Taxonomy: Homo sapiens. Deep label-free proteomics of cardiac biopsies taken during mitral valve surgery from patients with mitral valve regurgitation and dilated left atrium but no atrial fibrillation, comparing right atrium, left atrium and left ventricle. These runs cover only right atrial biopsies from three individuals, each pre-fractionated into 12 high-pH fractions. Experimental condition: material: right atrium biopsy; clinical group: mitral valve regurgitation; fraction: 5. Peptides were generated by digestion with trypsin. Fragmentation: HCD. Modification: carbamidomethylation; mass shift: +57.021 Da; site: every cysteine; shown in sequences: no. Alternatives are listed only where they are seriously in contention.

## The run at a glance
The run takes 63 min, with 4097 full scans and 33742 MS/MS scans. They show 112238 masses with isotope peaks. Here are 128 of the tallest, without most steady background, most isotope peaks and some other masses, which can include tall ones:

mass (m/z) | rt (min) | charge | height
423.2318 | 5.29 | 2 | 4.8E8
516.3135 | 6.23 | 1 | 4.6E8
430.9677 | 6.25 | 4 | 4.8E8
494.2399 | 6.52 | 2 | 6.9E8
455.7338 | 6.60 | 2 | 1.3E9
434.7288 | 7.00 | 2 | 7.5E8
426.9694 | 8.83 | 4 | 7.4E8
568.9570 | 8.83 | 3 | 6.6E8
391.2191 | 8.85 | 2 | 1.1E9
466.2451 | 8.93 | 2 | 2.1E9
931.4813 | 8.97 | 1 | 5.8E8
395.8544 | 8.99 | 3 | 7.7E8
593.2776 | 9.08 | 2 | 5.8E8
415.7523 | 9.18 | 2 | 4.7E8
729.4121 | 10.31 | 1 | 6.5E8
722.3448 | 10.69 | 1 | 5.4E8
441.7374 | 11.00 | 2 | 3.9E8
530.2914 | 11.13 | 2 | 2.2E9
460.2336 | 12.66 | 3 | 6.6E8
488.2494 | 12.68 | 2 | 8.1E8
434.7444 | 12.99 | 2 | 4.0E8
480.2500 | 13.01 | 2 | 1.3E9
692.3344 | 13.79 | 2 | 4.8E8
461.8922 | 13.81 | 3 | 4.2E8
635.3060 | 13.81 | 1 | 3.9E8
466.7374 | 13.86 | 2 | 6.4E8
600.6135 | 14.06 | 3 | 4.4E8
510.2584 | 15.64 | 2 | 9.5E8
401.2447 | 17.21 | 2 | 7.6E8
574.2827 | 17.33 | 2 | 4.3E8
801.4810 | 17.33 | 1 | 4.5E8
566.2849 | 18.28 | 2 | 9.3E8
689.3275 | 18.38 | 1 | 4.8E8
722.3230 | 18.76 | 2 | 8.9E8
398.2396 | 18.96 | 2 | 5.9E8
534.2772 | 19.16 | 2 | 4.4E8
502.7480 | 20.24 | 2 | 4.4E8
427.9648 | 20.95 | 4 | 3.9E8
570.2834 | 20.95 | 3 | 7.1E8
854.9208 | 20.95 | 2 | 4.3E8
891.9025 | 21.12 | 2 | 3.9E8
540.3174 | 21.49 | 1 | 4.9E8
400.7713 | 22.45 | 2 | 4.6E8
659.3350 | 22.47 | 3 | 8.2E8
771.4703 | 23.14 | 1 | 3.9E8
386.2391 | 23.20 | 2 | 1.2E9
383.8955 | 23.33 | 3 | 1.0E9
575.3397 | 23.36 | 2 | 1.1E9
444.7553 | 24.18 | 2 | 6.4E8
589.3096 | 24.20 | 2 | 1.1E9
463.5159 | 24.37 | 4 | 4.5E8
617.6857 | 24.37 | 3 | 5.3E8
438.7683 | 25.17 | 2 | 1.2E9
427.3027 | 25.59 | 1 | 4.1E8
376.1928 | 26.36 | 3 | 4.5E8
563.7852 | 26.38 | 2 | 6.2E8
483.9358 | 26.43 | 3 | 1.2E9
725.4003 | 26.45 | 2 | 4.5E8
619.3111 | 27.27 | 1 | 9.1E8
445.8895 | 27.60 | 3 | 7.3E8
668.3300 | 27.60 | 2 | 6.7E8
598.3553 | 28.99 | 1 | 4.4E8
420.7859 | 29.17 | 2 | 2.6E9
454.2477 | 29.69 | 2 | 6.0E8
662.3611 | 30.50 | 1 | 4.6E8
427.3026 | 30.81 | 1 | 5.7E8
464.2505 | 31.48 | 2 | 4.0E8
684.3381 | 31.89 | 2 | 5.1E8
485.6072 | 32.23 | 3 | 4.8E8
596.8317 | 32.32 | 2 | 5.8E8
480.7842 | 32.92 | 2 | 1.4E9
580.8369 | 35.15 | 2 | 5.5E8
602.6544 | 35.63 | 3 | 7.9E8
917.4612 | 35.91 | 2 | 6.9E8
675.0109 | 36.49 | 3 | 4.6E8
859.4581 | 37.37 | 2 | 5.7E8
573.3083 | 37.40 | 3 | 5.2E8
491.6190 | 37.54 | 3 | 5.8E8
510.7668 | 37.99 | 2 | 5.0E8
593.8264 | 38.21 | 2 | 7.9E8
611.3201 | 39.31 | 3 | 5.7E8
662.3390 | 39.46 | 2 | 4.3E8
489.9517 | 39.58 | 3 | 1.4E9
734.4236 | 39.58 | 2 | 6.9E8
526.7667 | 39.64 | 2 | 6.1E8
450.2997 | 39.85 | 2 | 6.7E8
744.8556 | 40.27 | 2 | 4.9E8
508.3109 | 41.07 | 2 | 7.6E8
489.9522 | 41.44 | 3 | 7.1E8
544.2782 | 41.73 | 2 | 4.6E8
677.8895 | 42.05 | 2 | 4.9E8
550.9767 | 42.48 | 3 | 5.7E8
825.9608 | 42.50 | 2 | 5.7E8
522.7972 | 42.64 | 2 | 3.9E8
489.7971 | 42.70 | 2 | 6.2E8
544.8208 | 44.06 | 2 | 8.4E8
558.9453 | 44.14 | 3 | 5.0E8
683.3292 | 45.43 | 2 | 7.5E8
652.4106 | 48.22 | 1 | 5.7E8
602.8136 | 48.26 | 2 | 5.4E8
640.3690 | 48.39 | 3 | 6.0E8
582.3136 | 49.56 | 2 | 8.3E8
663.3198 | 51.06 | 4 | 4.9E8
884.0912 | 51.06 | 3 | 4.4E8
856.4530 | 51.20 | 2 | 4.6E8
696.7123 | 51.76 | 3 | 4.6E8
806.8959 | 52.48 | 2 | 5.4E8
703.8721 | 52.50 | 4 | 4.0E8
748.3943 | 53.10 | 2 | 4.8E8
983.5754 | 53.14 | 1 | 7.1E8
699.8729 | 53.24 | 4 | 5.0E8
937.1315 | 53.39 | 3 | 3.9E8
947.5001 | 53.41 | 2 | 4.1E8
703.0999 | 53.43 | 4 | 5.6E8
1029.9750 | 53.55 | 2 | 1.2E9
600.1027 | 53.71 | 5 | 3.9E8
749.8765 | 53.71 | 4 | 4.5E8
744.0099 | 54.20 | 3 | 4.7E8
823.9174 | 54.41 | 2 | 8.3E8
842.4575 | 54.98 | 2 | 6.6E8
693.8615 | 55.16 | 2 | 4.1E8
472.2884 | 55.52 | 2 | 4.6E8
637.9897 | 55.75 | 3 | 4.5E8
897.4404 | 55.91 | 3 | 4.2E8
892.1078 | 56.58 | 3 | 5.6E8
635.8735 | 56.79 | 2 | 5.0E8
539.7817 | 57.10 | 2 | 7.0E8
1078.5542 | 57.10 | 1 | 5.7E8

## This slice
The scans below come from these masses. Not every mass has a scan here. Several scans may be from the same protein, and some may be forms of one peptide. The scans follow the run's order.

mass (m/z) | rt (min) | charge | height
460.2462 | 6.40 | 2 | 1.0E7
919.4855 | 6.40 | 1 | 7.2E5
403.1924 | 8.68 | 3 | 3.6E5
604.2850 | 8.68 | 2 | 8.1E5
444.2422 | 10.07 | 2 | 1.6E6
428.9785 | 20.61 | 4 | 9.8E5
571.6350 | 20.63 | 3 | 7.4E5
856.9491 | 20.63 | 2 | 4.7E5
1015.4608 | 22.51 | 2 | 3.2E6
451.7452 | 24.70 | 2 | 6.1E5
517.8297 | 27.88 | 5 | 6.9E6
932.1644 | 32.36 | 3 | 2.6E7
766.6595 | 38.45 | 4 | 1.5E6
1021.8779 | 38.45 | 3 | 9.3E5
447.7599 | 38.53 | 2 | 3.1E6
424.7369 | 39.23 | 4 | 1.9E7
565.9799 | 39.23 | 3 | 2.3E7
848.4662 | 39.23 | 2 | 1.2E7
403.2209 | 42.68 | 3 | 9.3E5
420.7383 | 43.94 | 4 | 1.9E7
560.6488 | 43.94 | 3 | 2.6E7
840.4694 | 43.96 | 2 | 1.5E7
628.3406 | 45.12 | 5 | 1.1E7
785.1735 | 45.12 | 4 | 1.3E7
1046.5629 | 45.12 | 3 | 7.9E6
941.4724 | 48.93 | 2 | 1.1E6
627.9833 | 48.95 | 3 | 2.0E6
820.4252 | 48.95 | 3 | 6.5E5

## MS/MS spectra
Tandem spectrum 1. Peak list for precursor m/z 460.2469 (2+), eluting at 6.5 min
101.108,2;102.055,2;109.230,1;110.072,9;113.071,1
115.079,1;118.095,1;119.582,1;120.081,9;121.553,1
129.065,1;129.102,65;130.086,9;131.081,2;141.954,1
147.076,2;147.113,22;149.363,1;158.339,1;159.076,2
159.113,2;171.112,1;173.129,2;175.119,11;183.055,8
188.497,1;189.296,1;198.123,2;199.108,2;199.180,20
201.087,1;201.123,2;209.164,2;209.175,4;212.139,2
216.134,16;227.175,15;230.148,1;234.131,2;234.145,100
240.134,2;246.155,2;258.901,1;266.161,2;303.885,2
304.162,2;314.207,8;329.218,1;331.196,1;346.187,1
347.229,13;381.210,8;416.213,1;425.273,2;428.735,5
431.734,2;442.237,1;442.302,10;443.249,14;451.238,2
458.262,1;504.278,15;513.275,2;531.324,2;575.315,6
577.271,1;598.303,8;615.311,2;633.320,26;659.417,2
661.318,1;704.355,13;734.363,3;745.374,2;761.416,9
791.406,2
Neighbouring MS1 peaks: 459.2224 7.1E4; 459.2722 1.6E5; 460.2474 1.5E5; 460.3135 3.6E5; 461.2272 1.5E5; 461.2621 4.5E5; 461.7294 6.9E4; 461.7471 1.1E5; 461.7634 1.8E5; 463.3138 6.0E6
Peak identities:
m/z 101.108: immonium K
m/z 102.055: immonium E
m/z 131.081: a2
m/z 159.076: b2
m/z 175.119: y1
m/z 304.162: y2
m/z 381.210: y6 2+
m/z 416.213: b4
m/z 431.734: y7 2+
m/z 451.238: p-H2O 2+
m/z 504.278: y4
m/z 615.311: y5-H2O
m/z 633.320: y5
m/z 745.374: b7
m/z 761.416: y6
Candidate: GTKESLER
Estimated probability: 0.90

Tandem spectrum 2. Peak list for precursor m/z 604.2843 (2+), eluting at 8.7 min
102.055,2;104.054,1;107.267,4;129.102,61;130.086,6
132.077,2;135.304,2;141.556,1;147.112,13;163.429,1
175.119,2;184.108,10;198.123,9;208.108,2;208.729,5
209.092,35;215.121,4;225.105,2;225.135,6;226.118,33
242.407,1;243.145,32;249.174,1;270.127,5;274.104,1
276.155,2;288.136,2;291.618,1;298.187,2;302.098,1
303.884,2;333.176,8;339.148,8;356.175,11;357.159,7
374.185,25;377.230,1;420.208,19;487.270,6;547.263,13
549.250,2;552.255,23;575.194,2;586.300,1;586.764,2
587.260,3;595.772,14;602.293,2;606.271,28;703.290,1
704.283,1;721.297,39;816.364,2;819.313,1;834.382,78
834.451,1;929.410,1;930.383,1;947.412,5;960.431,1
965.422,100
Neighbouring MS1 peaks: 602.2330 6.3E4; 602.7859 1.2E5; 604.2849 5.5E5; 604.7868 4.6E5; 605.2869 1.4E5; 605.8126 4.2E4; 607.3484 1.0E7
Peak identities:
m/z 102.055: immonium E
m/z 104.054: immonium M
m/z 129.102: y1-H2O
m/z 130.086: y1-NH3
m/z 147.112: y1
m/z 225.135: b2-H2O
m/z 226.118: b2-NH3
m/z 243.145: b2
m/z 274.104: GES internal
m/z 276.155: y2
m/z 302.098: DGE internal
m/z 333.176: y3
m/z 356.175: b3-H2O
m/z 357.159: b3-NH3
m/z 374.185: b3
m/z 420.208: y4
m/z 487.270: b4
m/z 547.263: y10 2+
m/z 549.250: y5
m/z 595.772: p-NH3 2+
m/z 602.293: b5
m/z 606.271: y6
m/z 703.290: y7-H2O
m/z 721.297: y7
m/z 816.364: y8-H2O
m/z 834.382: y8
m/z 947.412: y9-H2O
m/z 965.422: y9
Candidate: NKMIDGESGEK
Estimated probability: 0.99

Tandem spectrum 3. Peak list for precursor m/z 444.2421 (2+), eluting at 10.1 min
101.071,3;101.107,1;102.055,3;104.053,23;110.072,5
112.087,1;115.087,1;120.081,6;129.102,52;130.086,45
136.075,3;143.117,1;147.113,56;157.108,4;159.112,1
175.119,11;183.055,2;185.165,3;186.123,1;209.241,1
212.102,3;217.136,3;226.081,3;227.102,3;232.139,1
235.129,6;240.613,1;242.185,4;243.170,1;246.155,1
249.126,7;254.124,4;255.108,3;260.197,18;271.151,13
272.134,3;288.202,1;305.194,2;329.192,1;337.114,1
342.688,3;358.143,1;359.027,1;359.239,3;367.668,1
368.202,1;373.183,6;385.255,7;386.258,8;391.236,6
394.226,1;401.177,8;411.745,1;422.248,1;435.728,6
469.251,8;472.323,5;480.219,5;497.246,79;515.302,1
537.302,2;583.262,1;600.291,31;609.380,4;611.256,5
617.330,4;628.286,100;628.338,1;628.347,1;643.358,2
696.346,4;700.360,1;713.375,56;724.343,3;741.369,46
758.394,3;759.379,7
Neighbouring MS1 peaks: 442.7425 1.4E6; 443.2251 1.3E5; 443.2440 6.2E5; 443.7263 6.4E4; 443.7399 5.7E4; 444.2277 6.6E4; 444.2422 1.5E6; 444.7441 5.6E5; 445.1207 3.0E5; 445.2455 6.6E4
Peak identities:
m/z 101.107: immonium K
m/z 102.055: immonium E
m/z 104.053: immonium M
m/z 112.087: immonium R-NH3
m/z 129.102: y1-H2O
m/z 130.086: y1-NH3
m/z 147.113: y1
m/z 212.102: NP internal
m/z 227.102: PE internal
m/z 240.613: b4-NH3 2+
m/z 242.185: y2-H2O
m/z 243.170: y2-NH3
m/z 249.126: b4 2+
m/z 254.124: b2-NH3
m/z 260.197: y2
m/z 271.151: b2
m/z 358.143: PEM internal
m/z 368.202: b3
m/z 391.236: y3
m/z 435.728: p-NH3 2+
m/z 469.251: a4
m/z 480.219: b4-NH3
m/z 497.246: b4
m/z 600.291: a5
m/z 611.256: b5-NH3
m/z 617.330: y5
m/z 628.286: b5
m/z 713.375: a6
m/z 724.343: b6-NH3
m/z 741.369: b6
Candidate: RNPEMLK
Estimated probability: 0.99

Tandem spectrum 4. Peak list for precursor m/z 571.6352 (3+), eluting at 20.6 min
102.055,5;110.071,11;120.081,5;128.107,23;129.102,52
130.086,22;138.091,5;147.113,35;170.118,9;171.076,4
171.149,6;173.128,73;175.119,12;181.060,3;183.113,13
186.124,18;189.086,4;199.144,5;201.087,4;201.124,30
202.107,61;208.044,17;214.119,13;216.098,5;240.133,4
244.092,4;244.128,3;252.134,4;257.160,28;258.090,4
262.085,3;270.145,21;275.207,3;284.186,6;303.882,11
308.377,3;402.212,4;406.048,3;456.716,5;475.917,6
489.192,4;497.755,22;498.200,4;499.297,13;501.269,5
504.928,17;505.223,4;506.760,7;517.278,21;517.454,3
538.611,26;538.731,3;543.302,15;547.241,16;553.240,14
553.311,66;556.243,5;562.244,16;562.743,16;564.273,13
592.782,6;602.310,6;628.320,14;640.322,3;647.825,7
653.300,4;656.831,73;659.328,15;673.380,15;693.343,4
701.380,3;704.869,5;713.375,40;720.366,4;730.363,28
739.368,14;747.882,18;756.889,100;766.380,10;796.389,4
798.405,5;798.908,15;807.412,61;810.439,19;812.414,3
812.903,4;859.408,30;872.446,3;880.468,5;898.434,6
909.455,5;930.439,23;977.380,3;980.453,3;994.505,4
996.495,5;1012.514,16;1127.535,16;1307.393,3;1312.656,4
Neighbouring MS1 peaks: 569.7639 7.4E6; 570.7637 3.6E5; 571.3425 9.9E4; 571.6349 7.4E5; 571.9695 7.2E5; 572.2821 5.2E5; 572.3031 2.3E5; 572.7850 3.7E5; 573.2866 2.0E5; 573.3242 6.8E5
Peak identities:
m/z 110.071: immonium H
m/z 129.102: y1-H2O
m/z 130.086: y1-NH3
m/z 147.113: y1
m/z 171.076: TS-H2O internal
m/z 173.128: a2
m/z 183.113: b2-H2O
m/z 186.124: GK internal
m/z 189.086: TS internal
m/z 201.124: b2
m/z 244.128: KD internal
m/z 258.090: PC internal
m/z 270.145: b3-H2O
m/z 475.917: y11 3+
m/z 504.928: y12 3+
m/z 506.760: y7 2+
m/z 517.278: y4
m/z 538.611: y13 3+
m/z 564.273: y8 2+
m/z 628.320: y9 2+
m/z 647.825: y10-H2O 2+
m/z 656.831: y10 2+
m/z 673.380: y5
m/z 701.380: b7
m/z 713.375: y11 2+
m/z 747.882: y12-H2O 2+
m/z 756.889: y12 2+
m/z 798.405: y13-H2O 2+
m/z 807.412: y13 2+
m/z 810.439: y6
m/z 1012.514: y7
m/z 1127.535: y8
m/z 1312.656: y10
Candidate: VTSLGKDW[Oxidation]HRPCLK
Estimated probability: 0.90

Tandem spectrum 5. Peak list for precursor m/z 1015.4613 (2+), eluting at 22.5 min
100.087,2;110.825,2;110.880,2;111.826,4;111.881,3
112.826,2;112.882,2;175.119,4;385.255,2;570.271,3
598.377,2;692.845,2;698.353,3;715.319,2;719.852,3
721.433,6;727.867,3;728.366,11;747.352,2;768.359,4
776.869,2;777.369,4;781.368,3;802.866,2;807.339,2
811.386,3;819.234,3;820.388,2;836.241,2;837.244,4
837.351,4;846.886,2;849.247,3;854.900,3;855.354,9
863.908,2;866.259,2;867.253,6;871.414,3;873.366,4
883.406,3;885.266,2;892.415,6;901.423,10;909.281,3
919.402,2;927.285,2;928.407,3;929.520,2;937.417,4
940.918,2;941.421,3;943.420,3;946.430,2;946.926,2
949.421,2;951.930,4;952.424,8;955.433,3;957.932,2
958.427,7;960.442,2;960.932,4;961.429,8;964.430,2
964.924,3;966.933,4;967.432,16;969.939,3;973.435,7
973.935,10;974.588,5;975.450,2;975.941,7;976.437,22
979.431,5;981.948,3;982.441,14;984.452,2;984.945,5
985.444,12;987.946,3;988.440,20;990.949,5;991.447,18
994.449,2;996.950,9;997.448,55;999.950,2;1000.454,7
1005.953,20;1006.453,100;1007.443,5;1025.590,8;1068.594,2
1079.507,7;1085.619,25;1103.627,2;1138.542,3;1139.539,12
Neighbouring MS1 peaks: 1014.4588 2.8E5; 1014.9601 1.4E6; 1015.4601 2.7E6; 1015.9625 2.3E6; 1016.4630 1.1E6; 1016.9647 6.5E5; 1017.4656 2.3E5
Peak identities: none
Candidate: none found

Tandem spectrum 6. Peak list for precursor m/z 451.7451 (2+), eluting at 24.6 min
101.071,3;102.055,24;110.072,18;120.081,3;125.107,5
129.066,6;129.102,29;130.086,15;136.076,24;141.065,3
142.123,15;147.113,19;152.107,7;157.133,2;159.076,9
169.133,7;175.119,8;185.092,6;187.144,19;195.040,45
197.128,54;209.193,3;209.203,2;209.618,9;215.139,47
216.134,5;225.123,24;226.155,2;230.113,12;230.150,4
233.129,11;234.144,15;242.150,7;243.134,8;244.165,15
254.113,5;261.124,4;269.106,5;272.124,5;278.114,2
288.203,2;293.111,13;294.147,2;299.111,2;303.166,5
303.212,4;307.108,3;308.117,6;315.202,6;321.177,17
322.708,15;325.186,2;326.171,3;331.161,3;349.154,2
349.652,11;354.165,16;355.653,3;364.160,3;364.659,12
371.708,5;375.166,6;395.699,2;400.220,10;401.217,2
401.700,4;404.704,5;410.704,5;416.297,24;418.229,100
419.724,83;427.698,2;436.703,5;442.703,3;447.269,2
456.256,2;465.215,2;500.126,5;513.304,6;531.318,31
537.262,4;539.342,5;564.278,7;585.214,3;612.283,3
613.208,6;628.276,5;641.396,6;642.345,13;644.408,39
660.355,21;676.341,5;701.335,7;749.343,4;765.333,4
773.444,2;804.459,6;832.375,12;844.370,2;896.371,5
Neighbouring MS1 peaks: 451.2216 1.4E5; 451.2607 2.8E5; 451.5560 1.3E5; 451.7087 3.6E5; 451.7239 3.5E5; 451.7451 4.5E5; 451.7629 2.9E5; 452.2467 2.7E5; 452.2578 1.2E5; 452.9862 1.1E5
Peak identities:
m/z 102.055: a1
m/z 129.102: y1-H2O
m/z 130.086: y1-NH3
m/z 147.113: y1
m/z 209.618: y4 2+
m/z 215.139: a2
m/z 216.134: y2-H2O
m/z 225.123: b2-H2O
m/z 234.144: y2
m/z 243.134: b2
m/z 254.113: PSS-H2O internal
m/z 272.124: PSS internal
m/z 303.166: y3-H2O
m/z 321.177: y3
m/z 354.165: b3-H2O
m/z 400.220: y4-H2O
m/z 418.229: y4
m/z 513.304: y5-H2O
m/z 531.318: y5
m/z 642.345: y6-H2O
m/z 660.355: y6
m/z 773.444: y7
Candidate: ELELPSSK
Estimated probability: 0.99

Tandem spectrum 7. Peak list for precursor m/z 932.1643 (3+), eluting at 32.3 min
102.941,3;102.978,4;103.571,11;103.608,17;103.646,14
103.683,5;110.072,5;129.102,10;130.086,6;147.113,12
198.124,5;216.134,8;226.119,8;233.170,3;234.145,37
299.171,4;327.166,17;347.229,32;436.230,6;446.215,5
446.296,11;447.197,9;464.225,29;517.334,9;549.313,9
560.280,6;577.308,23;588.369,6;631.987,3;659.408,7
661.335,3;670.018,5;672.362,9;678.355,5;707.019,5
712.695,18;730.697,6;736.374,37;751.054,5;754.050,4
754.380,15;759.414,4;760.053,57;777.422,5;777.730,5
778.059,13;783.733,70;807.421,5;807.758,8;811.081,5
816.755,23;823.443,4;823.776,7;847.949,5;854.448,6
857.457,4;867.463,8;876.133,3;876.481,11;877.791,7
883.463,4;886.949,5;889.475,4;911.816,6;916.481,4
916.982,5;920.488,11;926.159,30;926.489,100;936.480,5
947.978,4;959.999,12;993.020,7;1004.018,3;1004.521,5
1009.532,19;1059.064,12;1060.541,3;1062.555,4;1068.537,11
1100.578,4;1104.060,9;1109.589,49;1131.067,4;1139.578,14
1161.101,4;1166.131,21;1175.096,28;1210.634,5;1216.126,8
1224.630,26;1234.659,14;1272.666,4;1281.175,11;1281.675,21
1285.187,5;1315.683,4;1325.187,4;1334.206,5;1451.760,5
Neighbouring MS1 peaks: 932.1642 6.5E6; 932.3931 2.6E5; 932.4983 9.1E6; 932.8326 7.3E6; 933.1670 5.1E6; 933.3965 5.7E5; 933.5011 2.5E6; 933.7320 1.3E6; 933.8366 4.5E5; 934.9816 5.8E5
Peak identities: none
Candidate: unknown

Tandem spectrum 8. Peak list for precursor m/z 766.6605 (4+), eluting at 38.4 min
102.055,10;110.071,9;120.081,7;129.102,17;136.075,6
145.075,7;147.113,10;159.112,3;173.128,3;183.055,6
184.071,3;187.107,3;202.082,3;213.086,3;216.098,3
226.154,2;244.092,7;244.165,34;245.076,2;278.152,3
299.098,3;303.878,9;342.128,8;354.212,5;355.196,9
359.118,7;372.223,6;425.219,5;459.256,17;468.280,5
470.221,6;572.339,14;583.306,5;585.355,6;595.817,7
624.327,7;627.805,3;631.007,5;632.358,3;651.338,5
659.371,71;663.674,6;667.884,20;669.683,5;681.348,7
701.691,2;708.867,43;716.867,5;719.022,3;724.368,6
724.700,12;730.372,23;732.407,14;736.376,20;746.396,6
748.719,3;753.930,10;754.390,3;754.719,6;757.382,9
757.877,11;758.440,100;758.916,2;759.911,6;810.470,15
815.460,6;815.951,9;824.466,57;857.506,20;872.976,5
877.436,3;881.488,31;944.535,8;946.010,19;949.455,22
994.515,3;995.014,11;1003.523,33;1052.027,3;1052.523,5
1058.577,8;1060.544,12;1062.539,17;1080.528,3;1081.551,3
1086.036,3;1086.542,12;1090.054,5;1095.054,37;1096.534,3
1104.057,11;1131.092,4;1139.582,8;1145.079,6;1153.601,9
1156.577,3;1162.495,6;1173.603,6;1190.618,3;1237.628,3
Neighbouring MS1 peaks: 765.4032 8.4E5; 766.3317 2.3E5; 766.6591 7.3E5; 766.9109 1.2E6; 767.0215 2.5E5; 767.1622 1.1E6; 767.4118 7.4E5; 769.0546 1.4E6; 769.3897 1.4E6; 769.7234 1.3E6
Peak identities:
m/z 102.055: immonium E
m/z 120.081: b2-H2O 2+
m/z 129.102: y1-H2O
m/z 147.113: y1
m/z 159.112: SV-CO internal
m/z 184.071: NS-H2O internal
m/z 187.107: SV internal
m/z 202.082: NS internal
m/z 216.098: SQ internal
m/z 226.154: y2-H2O
m/z 244.092: NE internal
m/z 244.165: y2
m/z 245.076: DE internal
m/z 354.212: y3-H2O
m/z 355.196: y3-NH3
m/z 359.118: NED internal
m/z 372.223: y3
m/z 459.256: y4
m/z 572.339: y5
m/z 631.007: b16 3+
m/z 659.371: y6
m/z 667.884: b11 2+
m/z 732.407: b12 2+
m/z 736.376: b19 3+
m/z 758.440: y7
m/z 758.916: b13-H2O 2+
m/z 815.460: b14-H2O 2+
m/z 815.951: b14-NH3 2+
m/z 824.466: b14 2+
m/z 857.506: y8
m/z 872.976: b15-NH3 2+
m/z 881.488: b15 2+
m/z 944.535: y9
m/z 946.010: b16 2+
m/z 994.515: b17-H2O 2+
m/z 995.014: b17-NH3 2+
m/z 1003.523: b17 2+
m/z 1052.027: b18-NH3 2+
m/z 1052.523: b18-NH3 2+ isotope
m/z 1058.577: y10
m/z 1060.544: b18 2+
m/z 1095.054: b19-H2O 2+
m/z 1104.057: b19 2+
m/z 1145.079: b20-NH3 2+
m/z 1153.601: b20 2+
m/z 1156.577: y11-NH3
m/z 1173.603: y11
m/z 1237.628: b22-H2O 2+
Candidate: QKNRPNRLIVDEAINEDNSVVSLSQPK
Estimated probability: 0.99

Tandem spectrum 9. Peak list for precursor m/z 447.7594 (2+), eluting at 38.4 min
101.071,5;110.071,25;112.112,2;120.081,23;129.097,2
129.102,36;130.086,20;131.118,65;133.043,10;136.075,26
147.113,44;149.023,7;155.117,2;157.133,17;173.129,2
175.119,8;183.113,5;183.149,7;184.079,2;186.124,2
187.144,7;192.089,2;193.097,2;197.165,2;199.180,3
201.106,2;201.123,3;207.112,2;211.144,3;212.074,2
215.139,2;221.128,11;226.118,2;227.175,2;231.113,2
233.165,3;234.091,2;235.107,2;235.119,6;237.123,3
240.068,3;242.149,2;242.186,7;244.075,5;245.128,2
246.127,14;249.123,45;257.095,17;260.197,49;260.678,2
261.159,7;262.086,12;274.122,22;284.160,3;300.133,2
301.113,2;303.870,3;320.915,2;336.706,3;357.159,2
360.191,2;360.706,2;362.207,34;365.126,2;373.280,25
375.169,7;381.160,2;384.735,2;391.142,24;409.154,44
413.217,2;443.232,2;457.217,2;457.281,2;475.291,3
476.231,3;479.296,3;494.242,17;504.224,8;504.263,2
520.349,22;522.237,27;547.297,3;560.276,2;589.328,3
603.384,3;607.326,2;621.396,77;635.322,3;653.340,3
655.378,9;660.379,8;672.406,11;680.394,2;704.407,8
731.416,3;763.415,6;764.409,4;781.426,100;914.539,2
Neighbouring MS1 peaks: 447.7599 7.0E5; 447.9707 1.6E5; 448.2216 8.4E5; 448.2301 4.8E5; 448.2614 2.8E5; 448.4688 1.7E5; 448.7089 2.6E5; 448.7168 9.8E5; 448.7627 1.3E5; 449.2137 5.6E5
Peak identities:
m/z 120.081: immonium F
m/z 129.102: y1-H2O
m/z 130.086: y1-NH3
m/z 133.043: immonium C(cam)
m/z 147.113: y1
m/z 199.180: IL-CO internal
m/z 221.128: TF-CO internal
m/z 227.175: IL internal
m/z 231.113: TF-H2O internal
m/z 233.165: FI-CO internal
m/z 234.091: CT-CO internal
m/z 242.186: y2-H2O
m/z 244.075: CT-H2O internal
m/z 246.127: a2
m/z 249.123: TF internal
m/z 260.197: y2
m/z 260.678: y4 2+
m/z 261.159: FI internal
m/z 262.086: CT internal
m/z 274.122: b2
m/z 357.159: b3-H2O
m/z 362.207: TFI internal
m/z 373.280: y3
m/z 375.169: b3
m/z 391.142: CTF-H2O internal
m/z 409.154: CTF internal
m/z 475.291: TFIL internal
m/z 494.242: a4
m/z 504.224: b4-H2O
m/z 520.349: y4
m/z 522.237: b4
m/z 603.384: y5-H2O
m/z 607.326: a5
m/z 621.396: y5
m/z 635.322: b5
m/z 763.415: y6-H2O
m/z 781.426: y6
Candidate: LCTFILK
Estimated probability: 0.99

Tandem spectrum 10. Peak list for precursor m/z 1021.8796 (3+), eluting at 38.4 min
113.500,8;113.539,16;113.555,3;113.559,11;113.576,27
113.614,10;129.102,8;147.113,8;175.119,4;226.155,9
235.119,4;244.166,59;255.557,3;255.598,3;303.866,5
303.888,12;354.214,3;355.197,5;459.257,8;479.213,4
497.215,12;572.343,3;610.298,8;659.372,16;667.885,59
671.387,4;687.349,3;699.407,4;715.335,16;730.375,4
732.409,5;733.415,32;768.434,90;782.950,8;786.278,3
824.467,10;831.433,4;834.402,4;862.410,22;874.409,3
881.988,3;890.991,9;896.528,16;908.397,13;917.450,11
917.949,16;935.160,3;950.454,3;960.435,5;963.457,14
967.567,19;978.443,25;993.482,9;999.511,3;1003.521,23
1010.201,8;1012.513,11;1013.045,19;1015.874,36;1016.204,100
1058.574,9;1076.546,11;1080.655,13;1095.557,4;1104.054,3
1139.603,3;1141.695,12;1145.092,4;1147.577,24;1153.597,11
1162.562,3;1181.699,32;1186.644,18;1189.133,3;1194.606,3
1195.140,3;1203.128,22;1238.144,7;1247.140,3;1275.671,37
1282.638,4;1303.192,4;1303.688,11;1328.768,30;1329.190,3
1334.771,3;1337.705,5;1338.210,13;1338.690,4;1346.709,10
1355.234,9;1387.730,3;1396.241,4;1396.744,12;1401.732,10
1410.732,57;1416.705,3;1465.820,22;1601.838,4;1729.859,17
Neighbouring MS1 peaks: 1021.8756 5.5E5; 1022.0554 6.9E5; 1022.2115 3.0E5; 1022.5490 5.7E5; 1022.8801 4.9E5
The same neutral mass as scan 8, at another charge and at about the same time. Recurring here: scan 8's b19 2+, b20 2+, y1, y2, y4, y5, y6 and y10.
Peak identities:
m/z 129.102: y1-H2O
m/z 147.113: y1
m/z 226.155: y2-H2O
m/z 244.166: y2
m/z 354.214: y3-H2O
m/z 355.197: y3-NH3
m/z 459.257: y4
m/z 572.343: y5
m/z 659.372: y6
m/z 667.885: b11 2+
m/z 732.409: b12 2+
m/z 824.467: b14 2+
m/z 1003.521: b17 2+
m/z 1015.874: p-H2O 3+
m/z 1016.204: p-NH3 3+
m/z 1058.574: y10
m/z 1076.546: y20-H2O 2+
m/z 1095.557: b19-NH3 2+
m/z 1104.054: b19 2+
m/z 1145.092: b20-NH3 2+
m/z 1153.597: b20 2+
m/z 1194.606: b21-NH3 2+
m/z 1203.128: b21 2+
m/z 1238.144: b22-NH3 2+
m/z 1303.192: b23 2+
m/z 1303.688: b23 2+ isotope
m/z 1334.771: b11
m/z 1337.705: b24-H2O 2+
m/z 1338.210: b24-H2O 2+ isotope
m/z 1338.690: y24-NH3 2+
m/z 1346.709: b24 2+
m/z 1401.732: b25-H2O 2+
m/z 1410.732: b25 2+
m/z 1416.705: y13
m/z 1729.859: y16
Candidate: QKNRPNRLIVDEAINEDNSVVSLSQPK
Estimated probability: 0.90

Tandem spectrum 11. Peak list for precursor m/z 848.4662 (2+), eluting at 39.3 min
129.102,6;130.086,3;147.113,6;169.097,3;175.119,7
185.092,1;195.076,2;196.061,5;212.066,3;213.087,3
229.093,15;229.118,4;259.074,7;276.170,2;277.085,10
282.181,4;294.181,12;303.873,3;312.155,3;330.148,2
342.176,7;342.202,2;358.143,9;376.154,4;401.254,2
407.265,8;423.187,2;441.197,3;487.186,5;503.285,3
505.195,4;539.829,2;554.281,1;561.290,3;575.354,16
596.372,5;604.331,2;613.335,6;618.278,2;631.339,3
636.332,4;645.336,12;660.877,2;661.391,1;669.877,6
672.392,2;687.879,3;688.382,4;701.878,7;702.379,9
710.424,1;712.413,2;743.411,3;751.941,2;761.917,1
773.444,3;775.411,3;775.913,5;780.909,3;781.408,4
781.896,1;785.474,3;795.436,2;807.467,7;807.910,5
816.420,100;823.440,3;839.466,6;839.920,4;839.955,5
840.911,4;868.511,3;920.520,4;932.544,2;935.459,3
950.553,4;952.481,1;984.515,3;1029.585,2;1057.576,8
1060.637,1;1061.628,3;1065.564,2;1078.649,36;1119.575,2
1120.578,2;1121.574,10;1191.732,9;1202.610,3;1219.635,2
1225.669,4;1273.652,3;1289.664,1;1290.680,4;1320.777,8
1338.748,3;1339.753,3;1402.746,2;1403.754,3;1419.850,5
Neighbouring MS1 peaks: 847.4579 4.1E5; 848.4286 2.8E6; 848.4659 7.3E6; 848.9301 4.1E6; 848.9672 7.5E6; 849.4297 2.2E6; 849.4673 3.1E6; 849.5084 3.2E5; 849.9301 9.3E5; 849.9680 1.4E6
Peak identities:
m/z 129.102: y1-H2O
m/z 130.086: y1-NH3
m/z 147.113: y1
m/z 213.087: b2-CH4SO
m/z 259.074: b2-H2O
m/z 276.170: y2-H2O
m/z 277.085: b2
m/z 282.181: PAL internal
m/z 294.181: y2
m/z 312.155: b3-CH4SO
m/z 342.202: VEL internal
m/z 358.143: b3-H2O
m/z 376.154: b3
m/z 407.265: y3
m/z 441.197: b4-CH4SO
m/z 487.186: b4-H2O
m/z 505.195: b4
m/z 539.829: y9 2+
m/z 554.281: b5-CH4SO
m/z 561.290: b9 2+
m/z 575.354: y5
m/z 596.372: y10 2+
m/z 618.278: b5
m/z 636.332: b11-H2O 2+
m/z 645.336: b11 2+
m/z 672.392: PLRHPA internal
m/z 701.878: b12 2+
m/z 702.379: b12 2+ isotope
m/z 710.424: y12 2+
m/z 712.413: y6
m/z 775.411: b13 2+
m/z 775.913: b13 2+ isotope
m/z 839.466: p-H2O 2+
m/z 839.955: p-NH3 2+
m/z 868.511: y7
m/z 920.520: b8-CH4SO
m/z 984.515: b8
m/z 1057.576: b9-CH4SO
m/z 1061.628: y9-NH3
m/z 1078.649: y9
m/z 1121.574: b9
m/z 1191.732: y10
m/z 1225.669: b11-CH4SO
m/z 1289.664: b11
m/z 1320.777: y11
m/z 1338.748: b12-CH4SO
m/z 1339.753: b12-CH4SO isotope
m/z 1402.746: b12
m/z 1403.754: b12 isotope
m/z 1419.850: y12
Candidate: EM[Oxidation]VELPLRHPALFK
Estimated probability: 0.99

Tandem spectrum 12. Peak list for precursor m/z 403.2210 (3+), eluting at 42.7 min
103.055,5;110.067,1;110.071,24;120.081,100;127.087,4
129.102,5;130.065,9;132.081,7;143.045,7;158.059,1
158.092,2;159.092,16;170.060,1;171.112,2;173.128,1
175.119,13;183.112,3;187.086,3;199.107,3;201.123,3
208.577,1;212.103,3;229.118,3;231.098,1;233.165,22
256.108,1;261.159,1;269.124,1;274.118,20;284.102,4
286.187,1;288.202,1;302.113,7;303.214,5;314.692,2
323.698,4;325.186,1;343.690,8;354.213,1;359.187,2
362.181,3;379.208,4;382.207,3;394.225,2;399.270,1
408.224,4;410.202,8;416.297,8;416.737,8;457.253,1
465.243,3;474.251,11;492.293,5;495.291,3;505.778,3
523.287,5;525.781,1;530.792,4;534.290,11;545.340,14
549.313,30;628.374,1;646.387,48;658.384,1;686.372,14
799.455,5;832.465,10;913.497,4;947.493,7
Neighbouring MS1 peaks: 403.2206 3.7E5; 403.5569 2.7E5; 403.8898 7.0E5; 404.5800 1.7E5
Peak identities:
m/z 120.081: immonium F
m/z 158.092: y1-NH3
m/z 159.092: immonium W
m/z 175.119: y1
m/z 201.123: LD-CO internal
m/z 229.118: LD internal
m/z 231.098: TE internal
m/z 233.165: a2
m/z 261.159: b2
m/z 274.118: DW-CO internal
m/z 286.187: y2-NH3
m/z 302.113: DW internal
m/z 303.214: y2
m/z 314.692: y5-H2O 2+
m/z 323.698: y5 2+
m/z 399.270: y3-NH3
m/z 408.224: y6-NH3 2+
m/z 416.297: y3
m/z 416.737: y6 2+
m/z 465.243: y7-H2O 2+
m/z 474.251: y7 2+
m/z 530.792: y8 2+
m/z 545.340: y4
m/z 628.374: y5-H2O
m/z 646.387: y5
m/z 832.465: y6
m/z 947.493: y7
Candidate: FLDWTELKR
Estimated probability: 0.99

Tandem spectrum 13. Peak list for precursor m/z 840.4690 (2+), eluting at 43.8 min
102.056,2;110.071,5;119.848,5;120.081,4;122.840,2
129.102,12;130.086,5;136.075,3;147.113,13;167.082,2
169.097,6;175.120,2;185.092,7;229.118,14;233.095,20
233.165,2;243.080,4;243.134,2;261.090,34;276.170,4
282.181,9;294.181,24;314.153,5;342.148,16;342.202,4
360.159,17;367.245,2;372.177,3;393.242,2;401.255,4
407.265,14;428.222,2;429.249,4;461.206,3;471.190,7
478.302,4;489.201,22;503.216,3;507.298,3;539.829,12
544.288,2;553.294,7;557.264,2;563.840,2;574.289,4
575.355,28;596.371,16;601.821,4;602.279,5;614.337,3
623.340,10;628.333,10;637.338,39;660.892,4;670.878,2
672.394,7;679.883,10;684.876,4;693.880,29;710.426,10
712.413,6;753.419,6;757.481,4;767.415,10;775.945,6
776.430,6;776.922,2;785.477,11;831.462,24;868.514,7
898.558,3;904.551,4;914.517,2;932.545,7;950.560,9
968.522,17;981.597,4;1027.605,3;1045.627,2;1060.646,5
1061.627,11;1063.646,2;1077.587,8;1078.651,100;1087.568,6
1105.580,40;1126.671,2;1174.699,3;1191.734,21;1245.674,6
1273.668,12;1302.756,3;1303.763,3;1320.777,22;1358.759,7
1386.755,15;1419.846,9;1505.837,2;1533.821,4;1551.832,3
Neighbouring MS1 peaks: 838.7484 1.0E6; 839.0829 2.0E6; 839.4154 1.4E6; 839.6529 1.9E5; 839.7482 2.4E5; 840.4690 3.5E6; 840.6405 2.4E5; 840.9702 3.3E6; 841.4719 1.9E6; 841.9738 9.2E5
Against scan 11, this peptide measures about 15.99 Da lighter. The peaks in common include that scan's y7, y9, y9 2+, y10, y10 2+, y11, y12 and y12 2+. Shifted by that mass: that scan's b2 to 261.090, b3 to 360.159, b4 to 489.201, b5 to 602.279, b8 to 968.522.
Peak identities:
m/z 102.056: a1
m/z 110.071: immonium H
m/z 120.081: immonium F
m/z 129.102: y1-H2O
m/z 130.086: y1-NH3
m/z 147.113: y1
m/z 169.097: PA internal
m/z 229.118: VE internal
m/z 233.095: a2
m/z 243.080: b2-H2O
m/z 243.134: EL internal
m/z 261.090: b2
m/z 276.170: y2-H2O
m/z 282.181: PAL internal
m/z 294.181: y2
m/z 342.148: b3-H2O
m/z 342.202: VEL internal
m/z 360.159: b3
m/z 367.245: PLR internal
m/z 407.265: y3
m/z 429.249: PALF internal
m/z 461.206: a4
m/z 471.190: b4-H2O
m/z 478.302: y4
m/z 489.201: b4
m/z 539.829: y9 2+
m/z 544.288: b9-H2O 2+
m/z 553.294: b9 2+
m/z 574.289: a5
m/z 575.355: y5
m/z 596.371: y10 2+
m/z 601.821: b10 2+
m/z 602.279: b5
m/z 628.333: b11-H2O 2+
m/z 637.338: b11 2+
m/z 660.892: y11 2+
m/z 672.394: PLRHPA internal
m/z 684.876: b12-H2O 2+
m/z 693.880: b12 2+
m/z 710.426: y12 2+
m/z 712.413: y6
m/z 767.415: b13 2+
m/z 775.945: y13 2+
m/z 831.462: p-H2O 2+
m/z 868.514: y7
m/z 968.522: b8
m/z 981.597: y8
m/z 1061.627: y9-NH3
m/z 1077.587: a9
m/z 1078.651: y9
m/z 1087.568: b9-H2O
m/z 1105.580: b9
m/z 1174.699: y10-NH3
m/z 1191.734: y10
m/z 1245.674: a11
m/z 1273.668: b11
m/z 1302.756: y11-H2O
m/z 1303.763: y11-H2O isotope
m/z 1320.777: y11
m/z 1358.759: a12
m/z 1386.755: b12
m/z 1419.846: y12
m/z 1505.837: a13
m/z 1533.821: b13
Candidate: EMVELPLRHPALFK
Estimated probability: 0.99

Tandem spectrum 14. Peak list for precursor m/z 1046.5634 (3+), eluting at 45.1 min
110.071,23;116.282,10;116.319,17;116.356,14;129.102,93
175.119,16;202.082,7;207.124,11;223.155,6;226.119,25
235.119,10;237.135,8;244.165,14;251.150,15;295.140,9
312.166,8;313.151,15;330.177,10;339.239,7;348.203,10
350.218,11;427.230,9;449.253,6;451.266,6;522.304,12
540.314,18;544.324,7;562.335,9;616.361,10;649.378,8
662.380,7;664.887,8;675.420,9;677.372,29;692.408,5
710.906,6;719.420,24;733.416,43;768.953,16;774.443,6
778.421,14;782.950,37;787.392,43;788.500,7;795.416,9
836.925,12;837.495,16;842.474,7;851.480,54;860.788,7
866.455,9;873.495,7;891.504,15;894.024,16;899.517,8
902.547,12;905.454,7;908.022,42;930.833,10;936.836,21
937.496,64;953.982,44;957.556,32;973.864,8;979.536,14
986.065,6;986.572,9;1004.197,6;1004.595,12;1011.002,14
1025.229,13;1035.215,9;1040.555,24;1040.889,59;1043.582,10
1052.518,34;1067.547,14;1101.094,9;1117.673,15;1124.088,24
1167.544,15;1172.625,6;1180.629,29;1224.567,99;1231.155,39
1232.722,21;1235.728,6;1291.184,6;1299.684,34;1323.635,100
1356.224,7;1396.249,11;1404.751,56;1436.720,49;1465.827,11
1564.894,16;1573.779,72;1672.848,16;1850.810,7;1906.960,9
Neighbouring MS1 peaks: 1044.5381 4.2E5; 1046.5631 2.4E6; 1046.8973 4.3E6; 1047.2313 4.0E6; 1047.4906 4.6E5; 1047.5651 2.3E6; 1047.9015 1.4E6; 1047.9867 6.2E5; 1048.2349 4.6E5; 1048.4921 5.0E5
Peak identities:
m/z 110.071: immonium H
m/z 175.119: y1
m/z 202.082: b2
m/z 207.124: PH-CO internal
m/z 223.155: IH-CO internal
m/z 235.119: PH internal
m/z 237.135: HV internal
m/z 251.150: IH internal
m/z 312.166: b3-H2O
m/z 313.151: b3-NH3
m/z 330.177: b3
m/z 339.239: KPI internal
m/z 348.203: PIH internal
m/z 350.218: VHL internal
m/z 427.230: b4
m/z 449.253: PIHT internal
m/z 451.266: y3
m/z 522.304: y4
m/z 540.314: b5
m/z 562.335: PIHTI internal
m/z 616.361: b11 2+
m/z 649.378: a6
m/z 664.887: b12 2+
m/z 675.420: PIHTII internal
m/z 677.372: b6
m/z 733.416: b13 2+
m/z 774.443: b14-NH3 2+
m/z 778.421: b7
m/z 782.950: b14 2+
m/z 787.392: y14 2+
m/z 795.416: y6
m/z 836.925: y15 2+
m/z 842.474: b15-H2O 2+
m/z 851.480: b15 2+
m/z 866.455: y7
m/z 873.495: b8-H2O
m/z 891.504: b8
m/z 899.517: b16-NH3 2+
m/z 905.454: y16 2+
m/z 908.022: b16 2+
m/z 936.836: y25 3+
m/z 937.496: y8
m/z 953.982: y17 2+
m/z 957.556: b17 2+
m/z 979.536: y26 3+
m/z 986.065: b18 2+
m/z 986.572: b9-H2O
m/z 1004.595: b9
m/z 1011.002: y18 2+
m/z 1040.555: p-H2O 3+
m/z 1040.889: p-NH3 3+
m/z 1043.582: b19 2+
m/z 1052.518: y9
m/z 1067.547: y19 2+
m/z 1101.094: b20 2+
m/z 1117.673: b10
m/z 1124.088: y20 2+
m/z 1167.544: y10
m/z 1180.629: y21 2+
m/z 1224.567: y11
m/z 1231.155: y22 2+
m/z 1299.684: y23 2+
m/z 1323.635: y12
m/z 1356.224: y24 2+
m/z 1396.249: y25-NH3 2+
m/z 1404.751: y25 2+
m/z 1436.720: y13
m/z 1465.827: b13
m/z 1564.894: b14
m/z 1573.779: y14
m/z 1672.848: y15
m/z 1906.960: y17
Candidate: SNKPIHTIILNPHVHLVGDDAACIAYIR
Estimated probability: 0.99

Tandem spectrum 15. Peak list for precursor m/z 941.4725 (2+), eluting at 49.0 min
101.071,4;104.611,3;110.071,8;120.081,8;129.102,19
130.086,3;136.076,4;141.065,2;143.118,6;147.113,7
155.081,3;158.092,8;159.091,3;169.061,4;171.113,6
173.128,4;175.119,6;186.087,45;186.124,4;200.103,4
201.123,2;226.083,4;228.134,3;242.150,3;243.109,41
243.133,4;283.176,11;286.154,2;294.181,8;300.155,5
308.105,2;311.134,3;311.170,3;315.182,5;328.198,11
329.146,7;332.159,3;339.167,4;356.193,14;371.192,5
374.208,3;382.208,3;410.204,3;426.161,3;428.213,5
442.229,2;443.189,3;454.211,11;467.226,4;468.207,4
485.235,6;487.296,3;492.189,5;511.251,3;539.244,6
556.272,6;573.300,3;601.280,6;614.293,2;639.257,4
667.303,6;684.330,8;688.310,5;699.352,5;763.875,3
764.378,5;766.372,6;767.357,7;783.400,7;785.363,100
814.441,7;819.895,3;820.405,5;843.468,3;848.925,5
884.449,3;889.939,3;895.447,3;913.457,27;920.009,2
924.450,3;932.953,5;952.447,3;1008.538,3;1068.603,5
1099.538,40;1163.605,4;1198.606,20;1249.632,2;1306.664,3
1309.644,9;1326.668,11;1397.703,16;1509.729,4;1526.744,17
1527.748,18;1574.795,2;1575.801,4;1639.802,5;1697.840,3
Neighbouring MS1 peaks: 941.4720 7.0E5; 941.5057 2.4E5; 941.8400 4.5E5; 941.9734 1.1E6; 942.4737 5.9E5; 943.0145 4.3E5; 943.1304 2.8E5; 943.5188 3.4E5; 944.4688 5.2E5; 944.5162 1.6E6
Peak identities:
m/z 101.071: immonium Q
m/z 120.081: immonium F
m/z 129.102: y1-H2O
m/z 130.086: y1-NH3
m/z 143.118: GI-CO internal
m/z 147.113: y1
m/z 158.092: a2
m/z 159.091: immonium W
m/z 169.061: b2-NH3
m/z 171.113: GI internal
m/z 186.087: b2
m/z 200.103: AQ internal
m/z 226.083: b3-NH3
m/z 228.134: QV internal
m/z 242.150: AGI internal
m/z 243.109: b3
m/z 243.133: IE internal
m/z 286.154: VW internal
m/z 294.181: y2
m/z 300.155: GIE internal
m/z 308.105: FC internal
m/z 311.134: EAQ-H2O internal
m/z 315.182: WK internal
m/z 328.198: a4
m/z 329.146: EAQ internal
m/z 332.159: PSF internal
m/z 339.167: b4-NH3
m/z 356.193: b4
m/z 371.192: AGIE internal
m/z 428.213: EAQV internal
m/z 442.229: IEAQ internal
m/z 454.211: y3
m/z 467.226: b5-H2O
m/z 468.207: b5-NH3
m/z 485.235: b5
m/z 492.189: PSFC internal
m/z 539.244: b6-NH3
m/z 556.272: b6
m/z 601.280: y4
m/z 639.257: PSFCF internal
m/z 667.303: b7-NH3
m/z 684.330: b7
m/z 688.310: y5
m/z 699.352: y11 2+
m/z 763.875: y12 2+
m/z 764.378: y12 2+ isotope
m/z 766.372: b8-NH3
m/z 767.357: y6-H2O
m/z 783.400: b8
m/z 785.363: y6
m/z 848.925: y14 2+
m/z 884.449: y15 2+
m/z 895.447: y7-H2O
m/z 913.457: y7
m/z 932.953: p-NH3 2+
m/z 952.447: b9-NH3
m/z 1099.538: y8
m/z 1198.606: y9
m/z 1309.644: y10-NH3
m/z 1326.668: y10
m/z 1397.703: y11
m/z 1509.729: y12-NH3
m/z 1526.744: y12
m/z 1527.748: y12 isotope
Candidate: NAGIEAQVWKPSFCFK
Estimated probability: 0.99

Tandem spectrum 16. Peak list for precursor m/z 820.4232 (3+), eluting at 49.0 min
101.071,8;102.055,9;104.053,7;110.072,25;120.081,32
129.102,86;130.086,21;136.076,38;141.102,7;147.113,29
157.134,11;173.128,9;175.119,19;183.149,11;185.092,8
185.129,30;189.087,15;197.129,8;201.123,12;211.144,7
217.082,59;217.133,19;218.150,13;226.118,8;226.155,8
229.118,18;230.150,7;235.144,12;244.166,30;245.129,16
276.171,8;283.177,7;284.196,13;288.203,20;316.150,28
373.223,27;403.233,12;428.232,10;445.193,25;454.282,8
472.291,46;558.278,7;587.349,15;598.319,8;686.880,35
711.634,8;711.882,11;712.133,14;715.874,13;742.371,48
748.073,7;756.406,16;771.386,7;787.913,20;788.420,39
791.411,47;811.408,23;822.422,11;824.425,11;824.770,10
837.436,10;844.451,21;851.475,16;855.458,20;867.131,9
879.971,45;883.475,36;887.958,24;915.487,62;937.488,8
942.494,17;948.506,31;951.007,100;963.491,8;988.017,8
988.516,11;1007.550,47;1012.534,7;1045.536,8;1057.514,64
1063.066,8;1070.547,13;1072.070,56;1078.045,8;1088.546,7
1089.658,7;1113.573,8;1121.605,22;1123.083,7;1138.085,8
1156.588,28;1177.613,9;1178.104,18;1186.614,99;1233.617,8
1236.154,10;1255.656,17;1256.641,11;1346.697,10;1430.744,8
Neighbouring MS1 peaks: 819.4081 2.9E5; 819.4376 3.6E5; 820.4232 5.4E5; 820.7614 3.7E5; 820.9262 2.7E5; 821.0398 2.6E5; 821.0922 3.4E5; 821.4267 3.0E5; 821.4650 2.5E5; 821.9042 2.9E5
Peak identities:
m/z 102.055: immonium E
m/z 175.119: y1
m/z 189.087: a2
m/z 217.082: b2
m/z 288.203: y2
m/z 316.150: b3
m/z 445.193: b4
m/z 558.278: b5
m/z 587.349: y5
m/z 686.880: y12 2+
m/z 748.073: y21 3+
m/z 771.386: b8
m/z 787.913: y14 2+
m/z 788.420: y14 2+ isotope
m/z 844.451: y15 2+
m/z 879.971: y16 2+
m/z 915.487: y17 2+
m/z 942.494: y18-NH3 2+
m/z 951.007: y18 2+
m/z 1007.550: y19 2+
m/z 1063.066: y20-H2O 2+
m/z 1070.547: y10-H2O
m/z 1072.070: y20 2+
m/z 1121.605: y21 2+
m/z 1177.613: y22-NH3 2+
m/z 1178.104: y22-NH3 2+ isotope
Candidate: SEVELAAALSDKRGLESDVAELR as its M+1 isotope
Estimated probability: 0.90

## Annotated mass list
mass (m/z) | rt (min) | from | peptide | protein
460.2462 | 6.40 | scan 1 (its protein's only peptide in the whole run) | GTKESLER | NEFM (rests on one peptide)
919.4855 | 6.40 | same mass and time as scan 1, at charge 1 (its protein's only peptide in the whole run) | GTKESLER | NEFM (rests on one peptide)
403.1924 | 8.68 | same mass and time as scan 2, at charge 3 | NKMIDGESGEK | CACNA2D1
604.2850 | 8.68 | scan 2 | NKMIDGESGEK | CACNA2D1
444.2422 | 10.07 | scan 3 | RNPEMLK | PTRH2
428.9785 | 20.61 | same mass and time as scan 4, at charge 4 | VTSLGKDW[Oxidation]HRPCLK | CRIP1
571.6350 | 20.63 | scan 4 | VTSLGKDW[Oxidation]HRPCLK | CRIP1
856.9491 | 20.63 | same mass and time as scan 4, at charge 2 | VTSLGKDW[Oxidation]HRPCLK | CRIP1
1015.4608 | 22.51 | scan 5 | unknown | -
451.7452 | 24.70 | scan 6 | ELELPSSK | SVIL
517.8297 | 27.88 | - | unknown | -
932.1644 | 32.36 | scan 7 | unknown | -
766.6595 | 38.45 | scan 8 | QKNRPNRLIVDEAINEDNSVVSLSQPK | VCP
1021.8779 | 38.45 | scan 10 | QKNRPNRLIVDEAINEDNSVVSLSQPK | VCP
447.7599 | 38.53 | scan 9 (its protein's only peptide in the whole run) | LCTFILK | EIF5 (rests on one peptide)
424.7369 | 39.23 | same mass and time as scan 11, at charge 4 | EM[Oxidation]VELPLRHPALFK | VCP
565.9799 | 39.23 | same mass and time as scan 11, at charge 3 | EM[Oxidation]VELPLRHPALFK | VCP
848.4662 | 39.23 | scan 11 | EM[Oxidation]VELPLRHPALFK | VCP
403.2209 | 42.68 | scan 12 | FLDWTELKR | SVIL
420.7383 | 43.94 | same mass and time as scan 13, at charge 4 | EMVELPLRHPALFK | VCP
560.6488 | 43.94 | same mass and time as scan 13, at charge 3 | EMVELPLRHPALFK | VCP
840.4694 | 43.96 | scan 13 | EMVELPLRHPALFK | VCP
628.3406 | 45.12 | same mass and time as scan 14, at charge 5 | SNKPIHTIILNPHVHLVGDDAACIAYIR | CAMK2D
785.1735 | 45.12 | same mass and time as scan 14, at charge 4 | SNKPIHTIILNPHVHLVGDDAACIAYIR | CAMK2D
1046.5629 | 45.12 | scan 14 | SNKPIHTIILNPHVHLVGDDAACIAYIR | CAMK2D
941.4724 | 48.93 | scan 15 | NAGIEAQVWKPSFCFK | SYNPO
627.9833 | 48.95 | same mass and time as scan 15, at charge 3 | NAGIEAQVWKPSFCFK | SYNPO
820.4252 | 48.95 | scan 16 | SEVELAAALSDKRGLESDVAELR as its M+1 isotope | LMNB2

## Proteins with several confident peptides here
- Scans 6 and 12: 2 peptides of Supervillin (SVIL, O95425). These scans cover residues 570-577 and 1679-1687 of its 2214 residues.
- Scans 8, 10, 11 and 13: 2 peptides of Transitional endoplasmic reticulum ATPase (VCP, P55072). These scans cover residues 19-45 and 218-231 of its 806 residues.